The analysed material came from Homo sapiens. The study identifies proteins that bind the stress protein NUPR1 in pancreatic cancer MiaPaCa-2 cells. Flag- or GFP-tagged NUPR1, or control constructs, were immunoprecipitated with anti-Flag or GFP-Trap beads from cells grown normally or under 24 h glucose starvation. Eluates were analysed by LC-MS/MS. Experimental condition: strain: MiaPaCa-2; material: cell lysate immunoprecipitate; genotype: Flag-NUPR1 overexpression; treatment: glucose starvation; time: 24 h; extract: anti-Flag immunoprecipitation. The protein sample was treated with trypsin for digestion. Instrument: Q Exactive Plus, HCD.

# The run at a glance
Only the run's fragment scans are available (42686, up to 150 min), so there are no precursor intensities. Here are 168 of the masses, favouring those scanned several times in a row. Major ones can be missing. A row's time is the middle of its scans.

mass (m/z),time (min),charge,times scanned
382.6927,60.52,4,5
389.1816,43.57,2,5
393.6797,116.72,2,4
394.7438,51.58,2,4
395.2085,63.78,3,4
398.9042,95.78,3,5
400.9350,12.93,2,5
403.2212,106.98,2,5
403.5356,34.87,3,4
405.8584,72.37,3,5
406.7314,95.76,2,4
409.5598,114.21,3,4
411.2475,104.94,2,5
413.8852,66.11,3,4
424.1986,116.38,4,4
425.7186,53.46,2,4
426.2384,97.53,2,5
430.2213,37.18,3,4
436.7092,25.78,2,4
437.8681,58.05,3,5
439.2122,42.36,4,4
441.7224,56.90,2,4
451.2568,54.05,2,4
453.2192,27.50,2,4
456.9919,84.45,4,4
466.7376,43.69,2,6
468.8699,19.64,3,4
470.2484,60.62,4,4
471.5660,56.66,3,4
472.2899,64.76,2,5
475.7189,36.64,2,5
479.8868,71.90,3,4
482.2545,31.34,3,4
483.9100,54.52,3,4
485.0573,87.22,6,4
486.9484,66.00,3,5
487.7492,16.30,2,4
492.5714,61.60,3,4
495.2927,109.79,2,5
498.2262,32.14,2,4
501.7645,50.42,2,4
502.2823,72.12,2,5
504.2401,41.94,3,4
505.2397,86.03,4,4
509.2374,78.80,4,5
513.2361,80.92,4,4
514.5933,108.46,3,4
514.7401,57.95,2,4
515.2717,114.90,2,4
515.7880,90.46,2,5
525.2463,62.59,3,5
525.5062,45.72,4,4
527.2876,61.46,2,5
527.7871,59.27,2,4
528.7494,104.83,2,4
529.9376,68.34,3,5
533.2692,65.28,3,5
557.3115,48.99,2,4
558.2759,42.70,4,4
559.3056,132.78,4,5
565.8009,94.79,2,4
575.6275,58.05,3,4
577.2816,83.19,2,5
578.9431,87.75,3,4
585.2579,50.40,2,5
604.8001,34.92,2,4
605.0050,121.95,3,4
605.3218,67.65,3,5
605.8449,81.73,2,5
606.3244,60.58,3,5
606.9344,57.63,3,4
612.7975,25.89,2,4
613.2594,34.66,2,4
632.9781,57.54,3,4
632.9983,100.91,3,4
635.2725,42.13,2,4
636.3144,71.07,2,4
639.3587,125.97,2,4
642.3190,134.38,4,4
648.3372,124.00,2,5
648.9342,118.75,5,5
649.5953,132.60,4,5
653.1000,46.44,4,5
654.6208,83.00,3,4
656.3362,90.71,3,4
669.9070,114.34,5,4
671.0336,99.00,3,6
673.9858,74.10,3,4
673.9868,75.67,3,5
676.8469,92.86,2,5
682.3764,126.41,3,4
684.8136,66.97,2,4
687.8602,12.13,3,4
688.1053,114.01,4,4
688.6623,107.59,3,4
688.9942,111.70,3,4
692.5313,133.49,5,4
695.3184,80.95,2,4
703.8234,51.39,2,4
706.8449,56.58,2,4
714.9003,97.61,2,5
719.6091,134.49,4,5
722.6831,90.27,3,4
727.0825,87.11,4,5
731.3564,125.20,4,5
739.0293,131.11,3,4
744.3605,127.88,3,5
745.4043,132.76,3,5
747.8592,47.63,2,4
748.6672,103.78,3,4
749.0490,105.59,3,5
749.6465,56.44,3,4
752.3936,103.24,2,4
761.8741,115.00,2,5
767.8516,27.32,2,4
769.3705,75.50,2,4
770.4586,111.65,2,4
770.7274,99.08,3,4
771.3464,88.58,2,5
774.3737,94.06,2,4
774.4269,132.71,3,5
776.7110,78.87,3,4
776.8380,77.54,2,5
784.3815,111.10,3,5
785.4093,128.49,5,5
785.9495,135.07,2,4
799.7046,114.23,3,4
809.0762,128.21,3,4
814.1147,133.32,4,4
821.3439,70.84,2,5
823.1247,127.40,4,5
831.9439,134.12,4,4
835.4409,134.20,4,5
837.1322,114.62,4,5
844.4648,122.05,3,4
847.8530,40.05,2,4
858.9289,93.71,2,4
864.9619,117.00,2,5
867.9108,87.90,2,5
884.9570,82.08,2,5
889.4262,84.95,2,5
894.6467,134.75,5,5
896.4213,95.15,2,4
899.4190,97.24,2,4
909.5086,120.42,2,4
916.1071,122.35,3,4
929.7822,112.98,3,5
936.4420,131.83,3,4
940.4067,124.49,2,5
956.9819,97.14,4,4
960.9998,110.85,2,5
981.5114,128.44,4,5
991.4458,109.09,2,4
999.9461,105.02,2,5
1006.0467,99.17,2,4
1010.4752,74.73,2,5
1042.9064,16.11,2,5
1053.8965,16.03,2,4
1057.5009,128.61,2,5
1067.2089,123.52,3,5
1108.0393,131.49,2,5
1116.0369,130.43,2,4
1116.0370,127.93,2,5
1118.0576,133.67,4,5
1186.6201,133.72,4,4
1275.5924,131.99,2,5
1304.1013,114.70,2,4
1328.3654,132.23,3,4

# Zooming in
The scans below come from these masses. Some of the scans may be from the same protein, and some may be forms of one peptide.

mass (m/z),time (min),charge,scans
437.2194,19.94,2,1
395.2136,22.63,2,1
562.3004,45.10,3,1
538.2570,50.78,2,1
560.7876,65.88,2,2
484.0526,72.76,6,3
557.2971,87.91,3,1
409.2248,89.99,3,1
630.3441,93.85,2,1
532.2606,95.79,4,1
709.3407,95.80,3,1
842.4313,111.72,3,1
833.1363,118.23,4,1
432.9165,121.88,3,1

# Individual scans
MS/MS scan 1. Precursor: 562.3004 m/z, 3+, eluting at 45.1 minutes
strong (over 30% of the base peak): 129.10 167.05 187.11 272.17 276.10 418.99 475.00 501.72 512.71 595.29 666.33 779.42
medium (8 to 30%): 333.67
Ion assignments: 272.17: y2; 333.67: y6(2+); 595.29: y5; 666.33: y6; 779.42: y7
Peptide: KHQALQAEIAGHEPR 0.90
From: Spectrin alpha chain, non-erythrocytic 1 (SPTAN1, Q13813)

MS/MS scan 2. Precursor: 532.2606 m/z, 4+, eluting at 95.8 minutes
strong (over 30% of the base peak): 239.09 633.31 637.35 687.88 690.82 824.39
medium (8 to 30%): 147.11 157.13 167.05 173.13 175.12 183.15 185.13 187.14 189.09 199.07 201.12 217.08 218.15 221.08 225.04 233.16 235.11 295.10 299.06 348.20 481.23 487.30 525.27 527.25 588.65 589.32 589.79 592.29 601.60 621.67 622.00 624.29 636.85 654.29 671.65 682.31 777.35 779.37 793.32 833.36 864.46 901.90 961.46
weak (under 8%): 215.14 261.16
Ion assignments: 147.11: y1; 183.15: a2; 201.12: y2-NH3; 218.15: y2; 348.20: int. PLH; 481.23: y8(2+); 601.60: y15(3+); 654.29: y5; 671.65: y17(3+); 824.39: y7; 833.36: y14(2+); 901.90: y15(2+); 961.46: y8
Peptide: IPLHNEDAFQHGIC(cam)FEAK 0.90
From: Carboxyl-terminal PDZ ligand of neuronal nitric oxide synthase protein (NOS1AP, O75052)

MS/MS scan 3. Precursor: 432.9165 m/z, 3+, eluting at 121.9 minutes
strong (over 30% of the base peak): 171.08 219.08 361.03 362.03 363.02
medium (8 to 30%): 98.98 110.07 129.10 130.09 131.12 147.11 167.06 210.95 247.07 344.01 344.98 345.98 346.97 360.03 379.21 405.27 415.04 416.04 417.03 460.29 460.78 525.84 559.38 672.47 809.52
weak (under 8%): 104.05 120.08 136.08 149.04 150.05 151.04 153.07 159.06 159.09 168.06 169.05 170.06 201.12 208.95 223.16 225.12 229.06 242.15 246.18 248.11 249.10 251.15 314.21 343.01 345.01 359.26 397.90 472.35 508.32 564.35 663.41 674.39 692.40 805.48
Ion assignments: 104.05: imm(M); 110.07: imm(H); 129.10: y1-H2O; 130.09: y1-NH3; 147.11: y1; 219.08: a2; 229.06: b2-H2O; 246.18: y2; 247.07: b2; 314.21: int. ISL; 359.26: y3; 379.21: int. LQH; 405.27: y7(2+); 460.29: y8-H2O(2+); 460.78: y8-NH3(2+); 472.35: y4; 525.84: y9(2+); 559.38: y5; 672.47: y6; 809.52: y7
Peptide: DMLQHISLLVK 0.99
From: Carboxyl-terminal PDZ ligand of neuronal nitric oxide synthase protein (NOS1AP, O75052)

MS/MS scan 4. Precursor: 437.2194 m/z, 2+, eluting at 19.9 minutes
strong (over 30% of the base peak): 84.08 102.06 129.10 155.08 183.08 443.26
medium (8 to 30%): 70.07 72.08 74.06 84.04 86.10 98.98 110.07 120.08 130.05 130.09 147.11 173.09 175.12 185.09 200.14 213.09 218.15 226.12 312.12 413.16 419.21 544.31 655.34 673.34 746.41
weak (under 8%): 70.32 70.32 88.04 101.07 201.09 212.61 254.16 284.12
Ion assignments: 70.07: imm(P); 74.06: imm(T); 84.04: imm(E-H2O); 84.08: imm(K-NH3); 101.07: imm(Q); 102.06: a1; 129.10: y1-H2O; 130.09: y1-NH3; 147.11: y1; 173.09: a2; 183.08: b2-H2O; 200.14: y2-H2O; 201.09: b2; 218.15: y2; 226.12: int. PQ; 312.12: b3-H2O; 413.16: b4-H2O; 443.26: y4; 544.31: y5; 655.34: y6-H2O; 673.34: y6
Peptide: EAETPQAK 0.99
From: Nucleolar and coiled-body phosphoprotein 1 (NOLC1, Q14978)

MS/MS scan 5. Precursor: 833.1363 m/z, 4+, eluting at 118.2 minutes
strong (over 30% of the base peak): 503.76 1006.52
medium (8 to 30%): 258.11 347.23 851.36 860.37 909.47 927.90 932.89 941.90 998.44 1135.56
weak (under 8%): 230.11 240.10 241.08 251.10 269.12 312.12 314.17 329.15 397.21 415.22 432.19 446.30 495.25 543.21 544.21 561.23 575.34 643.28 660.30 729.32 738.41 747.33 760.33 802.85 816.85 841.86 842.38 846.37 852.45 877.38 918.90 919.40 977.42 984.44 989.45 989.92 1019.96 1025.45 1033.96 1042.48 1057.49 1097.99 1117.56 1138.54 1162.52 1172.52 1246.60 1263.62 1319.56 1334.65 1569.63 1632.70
Ion assignments: 230.11: int. QE-CO; 240.10: int. QE-H2O; 251.10: int. SY; 258.11: int. QE; 269.12: int. PGN; 314.17: b3; 329.15: int. AQE; 347.23: y3; 397.21: b4-H2O; 415.22: b4; 432.19: int. PGNY; 446.30: y4; 495.25: y9-NH3(2+); 503.76: y9(2+); 561.23: int. PGNYE; 575.34: y5; 660.30: int. PGNYEV; 738.41: y6; 816.85: b15(2+); 851.36: b16-H2O(2+); 852.45: y7; 860.37: b16(2+); 909.47: y8; 932.89: b17-H2O(2+); 941.90: b17(2+); 989.92: b18-NH3(2+); 998.44: b18(2+); 1006.52: y9; 1025.45: b19-NH3(2+); 1033.96: b19(2+); 1042.48: y19-NH3(2+); 1057.49: b9; 1097.99: b20(2+); 1117.56: y10-H2O; 1135.56: y10; 1162.52: b21(2+); 1172.52: b10; 1246.60: y11-NH3; 1263.62: y11; 1334.65: y12; 1632.70: b15
Peptide: AEITFDDHKN(deam)GSC(cam)GVSYIAQEPGNYEVSIK 0.95
From: Filamin-B (FLNB, O75369)

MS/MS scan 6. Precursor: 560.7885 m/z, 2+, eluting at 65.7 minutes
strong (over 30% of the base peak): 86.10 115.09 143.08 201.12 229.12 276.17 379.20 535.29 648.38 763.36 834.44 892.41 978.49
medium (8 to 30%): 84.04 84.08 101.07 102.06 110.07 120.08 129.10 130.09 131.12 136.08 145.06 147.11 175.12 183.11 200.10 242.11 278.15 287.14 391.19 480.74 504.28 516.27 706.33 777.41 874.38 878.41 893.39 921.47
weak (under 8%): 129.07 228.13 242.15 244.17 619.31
Ion assignments: 84.04: imm(E-H2O); 84.08: imm(K-NH3); 86.10: imm(L/I); 101.07: int. AG-CO; 102.06: imm(E); 115.09: a2; 129.07: int. AG; 129.10: y1-H2O; 130.09: y1-NH3; 143.08: b2; 145.06: int. GS; 147.11: y1; 183.11: int. VT-H2O; 200.10: b3; 201.12: int. VT; 278.15: y2; 287.14: b4; 379.20: y3; 480.74: y10-H2O(2+); 516.27: y11-H2O(2+); 535.29: y5; 648.38: y6; 777.41: y7; 834.44: y8; 921.47: y9; 978.49: y10
Peptide: AAGSGELGVTMK 0.99
From: Filamin-B (FLNB, O75369)

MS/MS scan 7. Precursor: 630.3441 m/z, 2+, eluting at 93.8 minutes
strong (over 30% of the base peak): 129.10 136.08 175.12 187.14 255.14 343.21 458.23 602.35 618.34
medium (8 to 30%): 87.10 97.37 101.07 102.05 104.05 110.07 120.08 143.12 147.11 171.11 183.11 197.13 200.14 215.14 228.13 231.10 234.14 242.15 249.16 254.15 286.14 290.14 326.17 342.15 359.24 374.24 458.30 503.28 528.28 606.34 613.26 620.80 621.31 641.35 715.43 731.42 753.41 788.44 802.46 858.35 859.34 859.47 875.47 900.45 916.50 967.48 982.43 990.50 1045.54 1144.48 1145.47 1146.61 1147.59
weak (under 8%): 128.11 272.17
Ion assignments: 102.05: imm(E); 129.10: y1-H2O; 147.11: y1; 187.14: a2; 197.13: b2-H2O; 215.14: b2; 326.17: b3-H2O; 374.24: y3; 458.23: b4; 503.28: y4; 602.35: y5; 715.43: y6; 802.46: y7; 916.50: y8; 1045.54: y9; 1146.61: y10
Peptide: ITENSIVENLK 0.99
From: Unconventional myosin-Ie (MYO1E, Q12965)

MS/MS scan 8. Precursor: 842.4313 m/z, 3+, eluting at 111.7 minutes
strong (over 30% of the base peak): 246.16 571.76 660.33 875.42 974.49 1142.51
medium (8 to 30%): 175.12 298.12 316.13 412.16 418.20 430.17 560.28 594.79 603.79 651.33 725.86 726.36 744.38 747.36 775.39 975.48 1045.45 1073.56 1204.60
Ion assignments: 175.12: y1; 246.16: y2; 418.20: y4; 560.28: b11(2+); 594.79: b12-H2O(2+); 603.79: b12(2+); 651.33: b6; 660.33: y6; 725.86: b14(2+); 726.36: b14(2+) 13C; 747.36: y7; 775.39: b15(2+); 875.42: y8; 974.49: y9; 1073.56: y10; 1204.60: y11
Peptide: KN(deam)GNHVANSPVSIMVVQSEIGDAR via the M+2 peak 0.75 / KNGN(deam)HVANSPVSIMVVQSEIGDAR via the M+2 peak 0.10
From: Filamin-B (FLNB, O75369)

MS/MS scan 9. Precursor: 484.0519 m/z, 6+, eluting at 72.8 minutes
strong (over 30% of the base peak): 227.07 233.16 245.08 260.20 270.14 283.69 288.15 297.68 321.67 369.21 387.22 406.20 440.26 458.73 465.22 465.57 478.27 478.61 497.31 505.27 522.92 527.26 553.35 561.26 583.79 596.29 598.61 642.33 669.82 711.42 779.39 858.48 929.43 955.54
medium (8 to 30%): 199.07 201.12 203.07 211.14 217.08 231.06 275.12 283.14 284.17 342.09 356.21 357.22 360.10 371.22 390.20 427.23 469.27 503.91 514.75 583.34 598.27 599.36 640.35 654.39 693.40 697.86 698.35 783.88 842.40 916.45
Ion assignments: 270.14: b3-H2O; 288.15: b3; 321.67: y6(2+); 342.09: int. EDD-H2O; 360.10: int. EDD; 369.21: b4-H2O; 387.22: b4; 390.20: y7(2+); 406.20: y4; 427.23: y11(3+); 458.73: y8(2+); 465.57: y12(3+); 503.91: y13(3+); 505.27: y5; 522.92: y14(3+); 527.26: y9(2+); 561.26: y15(3+); 640.35: y11(2+); 642.33: y6; 697.86: y12(2+); 779.39: y7; 783.88: y14(2+); 916.45: y8
Peptide: SVTVVEDDEDEDGDDLLHHHHVSGSR 0.99
From: a variant or close relative of Prelamin-A/C (LMNA, P02545)

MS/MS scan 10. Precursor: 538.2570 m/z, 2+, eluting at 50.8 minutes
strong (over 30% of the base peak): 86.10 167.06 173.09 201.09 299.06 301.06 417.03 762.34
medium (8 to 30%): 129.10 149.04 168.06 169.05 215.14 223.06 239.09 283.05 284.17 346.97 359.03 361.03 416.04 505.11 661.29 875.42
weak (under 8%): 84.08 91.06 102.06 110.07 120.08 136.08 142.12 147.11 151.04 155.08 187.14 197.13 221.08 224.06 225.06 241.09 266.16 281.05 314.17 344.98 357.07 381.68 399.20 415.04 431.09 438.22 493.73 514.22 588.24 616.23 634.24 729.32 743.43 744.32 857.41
Ion assignments: 84.08: imm(K-NH3); 86.10: imm(L/I); 102.06: imm(E); 110.07: imm(H); 120.08: imm(F); 129.10: y1-H2O; 147.11: y1; 173.09: a2; 201.09: b2; 266.16: y2-H2O; 284.17: y2; 314.17: b3; 381.68: y6(2+); 399.20: y3; 438.22: y7(2+); 493.73: y8-H2O(2+); 514.22: y4; 661.29: y5; 762.34: y6; 857.41: y7-H2O; 875.42: y7
Peptide: AEITFDDHK 0.99
From: Filamin-B (FLNB, O75369)

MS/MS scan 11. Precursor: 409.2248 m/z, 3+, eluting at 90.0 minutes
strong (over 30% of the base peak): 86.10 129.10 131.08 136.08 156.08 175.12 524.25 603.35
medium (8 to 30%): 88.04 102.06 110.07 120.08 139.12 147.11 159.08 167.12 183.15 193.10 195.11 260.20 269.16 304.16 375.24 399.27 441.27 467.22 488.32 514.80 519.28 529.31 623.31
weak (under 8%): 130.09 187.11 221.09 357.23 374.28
Ion assignments: 86.10: imm(L/I); 88.04: imm(D); 102.06: imm(E); 120.08: imm(F); 136.08: imm(Y); 175.12: y1; 193.10: int. GY-CO; 221.09: int. GY; 304.16: y2; 357.23: b3-H2O; 375.24: b3; 467.22: y3; 488.32: b4; 524.25: y4; 603.35: b5; 623.31: y5
Peptide: KFVIDVGYER 0.99
From: Actin-related protein 3B (ACTR3B, Q9P1U1) (or a close relative)

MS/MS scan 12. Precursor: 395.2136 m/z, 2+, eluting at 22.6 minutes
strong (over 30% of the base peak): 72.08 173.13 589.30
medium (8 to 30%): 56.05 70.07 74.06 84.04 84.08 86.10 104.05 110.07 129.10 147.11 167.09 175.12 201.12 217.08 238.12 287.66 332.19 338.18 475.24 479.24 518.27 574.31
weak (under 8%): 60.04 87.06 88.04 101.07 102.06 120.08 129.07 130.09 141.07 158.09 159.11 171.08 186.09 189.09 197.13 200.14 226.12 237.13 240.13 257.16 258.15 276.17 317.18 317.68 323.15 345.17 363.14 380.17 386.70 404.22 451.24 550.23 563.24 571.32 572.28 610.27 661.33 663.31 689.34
Ion assignments: 60.04: a1; 74.06: imm(T); 84.04: imm(Q-NH3); 86.10: imm(L/I); 87.06: imm(N); 101.07: imm(Q); 158.09: y1-NH3; 173.13: a2; 175.12: y1; 201.12: b2; 276.17: y2; 386.70: p-NH3(2+); 404.22: y3; 518.27: y4; 572.28: y5-NH3; 589.30: y5
Peptide: SLANQTR 0.98
From: Palmitoyltransferase ZDHHC5 (ZDHHC5, Q9C0B5)

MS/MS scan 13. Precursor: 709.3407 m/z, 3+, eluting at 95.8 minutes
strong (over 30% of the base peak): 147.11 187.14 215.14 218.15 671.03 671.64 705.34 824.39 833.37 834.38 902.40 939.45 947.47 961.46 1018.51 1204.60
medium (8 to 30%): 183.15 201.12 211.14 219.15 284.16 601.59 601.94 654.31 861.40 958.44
The same neutral mass as scan 2, in a different charge state and at about the same time. Recurring here: that scan's y1, y2, y7, y8, y14(2+) and y17(3+).
Ion assignments: 147.11: y1; 183.15: a2; 201.12: y2-NH3; 211.14: b2; 218.15: y2; 654.31: y11(2+); 671.64: y17(3+); 824.39: y7; 833.37: y14(2+); 958.44: y16(2+); 961.46: y8
Peptide: IPLHNEDAFQHGIC(cam)FEAK 0.90
From: Carboxyl-terminal PDZ ligand of neuronal nitric oxide synthase protein (NOS1AP, O75052)
Further peaks fit a co-eluting peptide: TLSVAIEGSVDEAK/2 at m/z 709.87, with 215.14: b2; 705.34: y7; 834.38: y8; 947.47: y9; 1018.51: y10; 1204.60: y12

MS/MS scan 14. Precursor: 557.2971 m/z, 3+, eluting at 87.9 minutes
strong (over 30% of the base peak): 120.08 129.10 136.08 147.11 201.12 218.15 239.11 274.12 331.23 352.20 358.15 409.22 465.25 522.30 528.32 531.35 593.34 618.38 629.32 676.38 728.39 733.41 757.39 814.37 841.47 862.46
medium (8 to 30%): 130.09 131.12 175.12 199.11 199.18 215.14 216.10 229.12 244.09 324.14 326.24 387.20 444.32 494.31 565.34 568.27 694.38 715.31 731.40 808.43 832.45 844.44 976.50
Ion assignments: 129.10: y1-H2O; 130.09: y1-NH3; 147.11: y1; 201.12: y2-NH3; 216.10: int. TN; 218.15: y2; 239.11: b2; 244.09: int. NE; 331.23: y3; 352.20: b3; 409.22: b4; 444.32: y4; 494.31: a5; 522.30: b5; 531.35: y5; 565.34: a6; 593.34: b6; 618.38: y6; 676.38: b7-H2O; 694.38: b7; 733.41: y7; 808.43: b8; 844.44: y8-H2O; 862.46: y8; 976.50: y9
Peptide: THLGLATNEDSSLLAK 0.99
From: Palmitoyltransferase ZDHHC5 (ZDHHC5, Q9C0B5)

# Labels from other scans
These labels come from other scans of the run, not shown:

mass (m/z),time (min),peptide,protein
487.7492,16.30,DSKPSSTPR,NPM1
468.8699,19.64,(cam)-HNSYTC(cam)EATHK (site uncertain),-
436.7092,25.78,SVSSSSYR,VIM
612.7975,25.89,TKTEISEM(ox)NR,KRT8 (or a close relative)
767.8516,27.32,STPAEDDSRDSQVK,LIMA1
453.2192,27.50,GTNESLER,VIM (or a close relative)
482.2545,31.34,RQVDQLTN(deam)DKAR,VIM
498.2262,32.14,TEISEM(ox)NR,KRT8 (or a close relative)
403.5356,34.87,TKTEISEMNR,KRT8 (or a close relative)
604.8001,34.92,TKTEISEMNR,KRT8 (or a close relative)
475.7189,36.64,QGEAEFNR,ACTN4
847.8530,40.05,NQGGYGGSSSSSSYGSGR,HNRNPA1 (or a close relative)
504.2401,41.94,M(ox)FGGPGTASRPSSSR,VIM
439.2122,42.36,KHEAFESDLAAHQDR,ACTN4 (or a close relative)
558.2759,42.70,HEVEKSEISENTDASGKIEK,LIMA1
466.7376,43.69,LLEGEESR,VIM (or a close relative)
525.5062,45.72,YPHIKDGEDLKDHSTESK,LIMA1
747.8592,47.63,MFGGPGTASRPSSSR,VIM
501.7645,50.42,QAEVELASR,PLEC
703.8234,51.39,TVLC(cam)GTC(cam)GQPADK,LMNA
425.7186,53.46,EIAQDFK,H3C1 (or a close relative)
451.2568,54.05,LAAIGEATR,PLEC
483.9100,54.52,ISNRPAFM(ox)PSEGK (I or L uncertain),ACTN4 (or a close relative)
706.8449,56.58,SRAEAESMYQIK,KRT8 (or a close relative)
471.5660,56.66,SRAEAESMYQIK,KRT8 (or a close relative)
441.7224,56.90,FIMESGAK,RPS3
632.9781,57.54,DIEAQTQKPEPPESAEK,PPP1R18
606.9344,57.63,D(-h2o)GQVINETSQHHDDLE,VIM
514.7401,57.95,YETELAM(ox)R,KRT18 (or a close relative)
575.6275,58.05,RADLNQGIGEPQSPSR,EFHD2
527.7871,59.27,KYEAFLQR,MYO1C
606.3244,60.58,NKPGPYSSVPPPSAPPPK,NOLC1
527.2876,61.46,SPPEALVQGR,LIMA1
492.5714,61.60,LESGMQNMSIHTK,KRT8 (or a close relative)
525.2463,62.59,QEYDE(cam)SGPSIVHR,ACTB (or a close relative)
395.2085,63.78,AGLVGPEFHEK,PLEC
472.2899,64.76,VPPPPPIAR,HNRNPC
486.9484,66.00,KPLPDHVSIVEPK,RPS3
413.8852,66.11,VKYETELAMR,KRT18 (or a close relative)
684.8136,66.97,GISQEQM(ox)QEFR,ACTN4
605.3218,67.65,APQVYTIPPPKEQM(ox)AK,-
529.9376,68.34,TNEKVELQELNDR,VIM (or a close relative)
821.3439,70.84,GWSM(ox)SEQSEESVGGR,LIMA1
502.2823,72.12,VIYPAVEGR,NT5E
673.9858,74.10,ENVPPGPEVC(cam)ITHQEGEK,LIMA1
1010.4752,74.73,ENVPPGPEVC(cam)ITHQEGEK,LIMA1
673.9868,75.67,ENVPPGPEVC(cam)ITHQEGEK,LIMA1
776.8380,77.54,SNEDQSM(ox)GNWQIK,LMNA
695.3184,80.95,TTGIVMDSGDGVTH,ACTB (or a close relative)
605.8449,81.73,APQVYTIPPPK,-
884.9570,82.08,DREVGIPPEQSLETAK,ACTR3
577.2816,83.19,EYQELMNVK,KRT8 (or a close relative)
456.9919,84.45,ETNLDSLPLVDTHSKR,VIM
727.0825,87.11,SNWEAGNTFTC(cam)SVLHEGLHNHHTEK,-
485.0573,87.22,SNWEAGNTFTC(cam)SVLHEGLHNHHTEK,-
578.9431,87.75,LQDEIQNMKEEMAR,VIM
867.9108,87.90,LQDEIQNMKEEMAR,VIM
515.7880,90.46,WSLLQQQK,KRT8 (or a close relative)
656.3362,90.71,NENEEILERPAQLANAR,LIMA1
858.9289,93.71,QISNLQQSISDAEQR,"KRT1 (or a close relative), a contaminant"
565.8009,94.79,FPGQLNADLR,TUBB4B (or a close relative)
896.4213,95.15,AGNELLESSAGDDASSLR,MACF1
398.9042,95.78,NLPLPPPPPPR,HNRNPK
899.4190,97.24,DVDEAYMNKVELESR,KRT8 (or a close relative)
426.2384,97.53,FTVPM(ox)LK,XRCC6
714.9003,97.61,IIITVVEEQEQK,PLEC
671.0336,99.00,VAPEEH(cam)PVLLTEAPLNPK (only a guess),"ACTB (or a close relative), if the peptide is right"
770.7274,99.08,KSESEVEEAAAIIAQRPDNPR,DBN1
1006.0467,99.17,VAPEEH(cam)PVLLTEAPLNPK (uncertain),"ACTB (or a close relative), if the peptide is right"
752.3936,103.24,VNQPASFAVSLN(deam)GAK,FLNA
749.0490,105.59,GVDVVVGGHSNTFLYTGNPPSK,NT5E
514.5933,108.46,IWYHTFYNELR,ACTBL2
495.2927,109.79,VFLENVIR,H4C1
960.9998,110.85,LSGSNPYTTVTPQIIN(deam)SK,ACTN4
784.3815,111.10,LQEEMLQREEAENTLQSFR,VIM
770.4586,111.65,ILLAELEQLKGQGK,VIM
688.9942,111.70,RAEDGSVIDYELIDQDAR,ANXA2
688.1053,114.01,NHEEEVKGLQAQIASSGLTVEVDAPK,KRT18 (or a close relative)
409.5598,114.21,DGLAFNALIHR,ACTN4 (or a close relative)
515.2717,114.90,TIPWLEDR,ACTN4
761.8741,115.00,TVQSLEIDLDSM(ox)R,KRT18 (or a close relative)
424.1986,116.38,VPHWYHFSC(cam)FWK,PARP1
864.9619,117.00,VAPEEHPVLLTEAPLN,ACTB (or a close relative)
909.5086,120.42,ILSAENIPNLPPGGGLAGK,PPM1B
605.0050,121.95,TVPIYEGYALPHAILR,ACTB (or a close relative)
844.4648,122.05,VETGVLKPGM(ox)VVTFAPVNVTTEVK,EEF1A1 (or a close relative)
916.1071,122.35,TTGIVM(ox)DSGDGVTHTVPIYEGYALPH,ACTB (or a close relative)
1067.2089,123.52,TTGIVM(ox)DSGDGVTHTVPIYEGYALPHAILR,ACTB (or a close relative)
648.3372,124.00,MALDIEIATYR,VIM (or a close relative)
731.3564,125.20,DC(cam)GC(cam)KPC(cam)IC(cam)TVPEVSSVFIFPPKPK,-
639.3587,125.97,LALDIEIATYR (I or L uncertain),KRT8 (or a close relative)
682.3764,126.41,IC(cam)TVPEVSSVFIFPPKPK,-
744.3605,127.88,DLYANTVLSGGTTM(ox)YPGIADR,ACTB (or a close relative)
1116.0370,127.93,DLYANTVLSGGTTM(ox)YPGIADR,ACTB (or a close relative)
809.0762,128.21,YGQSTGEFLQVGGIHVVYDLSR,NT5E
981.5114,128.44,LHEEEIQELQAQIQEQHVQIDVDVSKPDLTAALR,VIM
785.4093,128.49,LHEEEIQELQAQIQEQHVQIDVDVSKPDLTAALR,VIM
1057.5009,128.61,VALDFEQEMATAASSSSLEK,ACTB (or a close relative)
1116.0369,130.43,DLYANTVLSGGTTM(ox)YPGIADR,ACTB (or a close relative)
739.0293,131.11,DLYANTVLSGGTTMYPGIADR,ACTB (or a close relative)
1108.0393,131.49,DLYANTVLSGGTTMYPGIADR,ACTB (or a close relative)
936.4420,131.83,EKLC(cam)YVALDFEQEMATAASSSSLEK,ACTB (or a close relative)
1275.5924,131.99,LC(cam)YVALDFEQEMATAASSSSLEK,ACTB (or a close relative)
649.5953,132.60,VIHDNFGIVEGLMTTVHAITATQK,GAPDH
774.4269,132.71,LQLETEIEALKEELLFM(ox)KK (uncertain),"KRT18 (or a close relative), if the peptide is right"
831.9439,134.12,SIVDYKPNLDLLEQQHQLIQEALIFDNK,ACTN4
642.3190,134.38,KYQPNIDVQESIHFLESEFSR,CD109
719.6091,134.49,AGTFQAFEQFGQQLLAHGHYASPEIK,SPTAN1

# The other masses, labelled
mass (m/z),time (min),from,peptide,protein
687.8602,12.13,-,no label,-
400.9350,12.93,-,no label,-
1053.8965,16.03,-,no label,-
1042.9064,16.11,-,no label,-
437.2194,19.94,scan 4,EAETPQAK,NOLC1
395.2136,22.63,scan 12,SLANQTR,ZDHHC5
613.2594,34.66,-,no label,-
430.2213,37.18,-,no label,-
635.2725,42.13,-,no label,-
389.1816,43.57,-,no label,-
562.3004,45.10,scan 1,KHQALQAEIAGHEPR,SPTAN1
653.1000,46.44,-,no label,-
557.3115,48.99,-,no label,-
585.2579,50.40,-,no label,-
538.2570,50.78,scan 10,AEITFDDHK,FLNB
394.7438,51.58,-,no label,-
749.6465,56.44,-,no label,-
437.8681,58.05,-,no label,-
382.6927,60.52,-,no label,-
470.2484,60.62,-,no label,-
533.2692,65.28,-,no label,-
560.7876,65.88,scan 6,AAGSGELGVTMK,FLNB
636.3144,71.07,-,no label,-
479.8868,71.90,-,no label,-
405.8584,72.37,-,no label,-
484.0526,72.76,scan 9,SVTVVEDDEDEDGDDLLHHHHVSGSR,a variant or close relative of LMNA
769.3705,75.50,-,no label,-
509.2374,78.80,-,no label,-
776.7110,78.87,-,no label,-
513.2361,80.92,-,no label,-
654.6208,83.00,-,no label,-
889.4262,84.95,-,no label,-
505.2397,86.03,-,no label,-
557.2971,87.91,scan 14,THLGLATNEDSSLLAK,ZDHHC5
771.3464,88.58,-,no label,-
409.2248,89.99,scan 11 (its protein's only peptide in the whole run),KFVIDVGYER,ACTR3B (or a close relative) (rests on one peptide)
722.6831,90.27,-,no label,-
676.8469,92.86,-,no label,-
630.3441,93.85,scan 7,ITENSIVENLK,MYO1E
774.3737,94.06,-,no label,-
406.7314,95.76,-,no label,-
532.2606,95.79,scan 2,IPLHNEDAFQHGIC(cam)FEAK,NOS1AP
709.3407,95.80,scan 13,IPLHNEDAFQHGIC(cam)FEAK,NOS1AP
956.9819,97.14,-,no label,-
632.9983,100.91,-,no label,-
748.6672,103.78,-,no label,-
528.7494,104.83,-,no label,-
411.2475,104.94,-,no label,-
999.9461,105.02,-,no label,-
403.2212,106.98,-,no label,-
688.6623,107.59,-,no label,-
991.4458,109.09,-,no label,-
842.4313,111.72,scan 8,KN(deam)GNHVANSPVSIMVVQSEIGDAR via the M+2 peak (uncertain),FLNB
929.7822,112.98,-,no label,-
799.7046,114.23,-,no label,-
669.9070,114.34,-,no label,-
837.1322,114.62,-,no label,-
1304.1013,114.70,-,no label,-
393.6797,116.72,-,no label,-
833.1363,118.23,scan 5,AEITFDDHKN(deam)GSC(cam)GVSYIAQEPGNYEVSIK,FLNB
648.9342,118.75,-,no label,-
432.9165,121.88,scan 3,DMLQHISLLVK,NOS1AP
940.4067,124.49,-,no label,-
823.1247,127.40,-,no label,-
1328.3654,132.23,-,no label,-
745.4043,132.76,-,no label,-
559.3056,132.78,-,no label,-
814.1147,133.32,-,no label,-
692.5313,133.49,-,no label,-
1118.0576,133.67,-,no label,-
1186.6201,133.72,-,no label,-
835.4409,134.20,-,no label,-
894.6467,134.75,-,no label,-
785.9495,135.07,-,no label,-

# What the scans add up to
- Scans 2, 3 and 13: 2 peptides of Carboxyl-terminal PDZ ligand of neuronal nitric oxide synthase protein (NOS1AP, O75052). These scans cover residues 18-35 and 344-354 of its 506 residues.
- Scans 5, 6, 8 and 10: 4 peptides of Filamin-B (FLNB, O75369). These scans cover residues 481-492, 1980-2003 and 2236-2265 of its 2602 residues.
- Scans 12 and 14: 2 peptides of Palmitoyltransferase ZDHHC5 (ZDHHC5, Q9C0B5). These scans cover residues 328-343 and 458-464 of its 715 residues.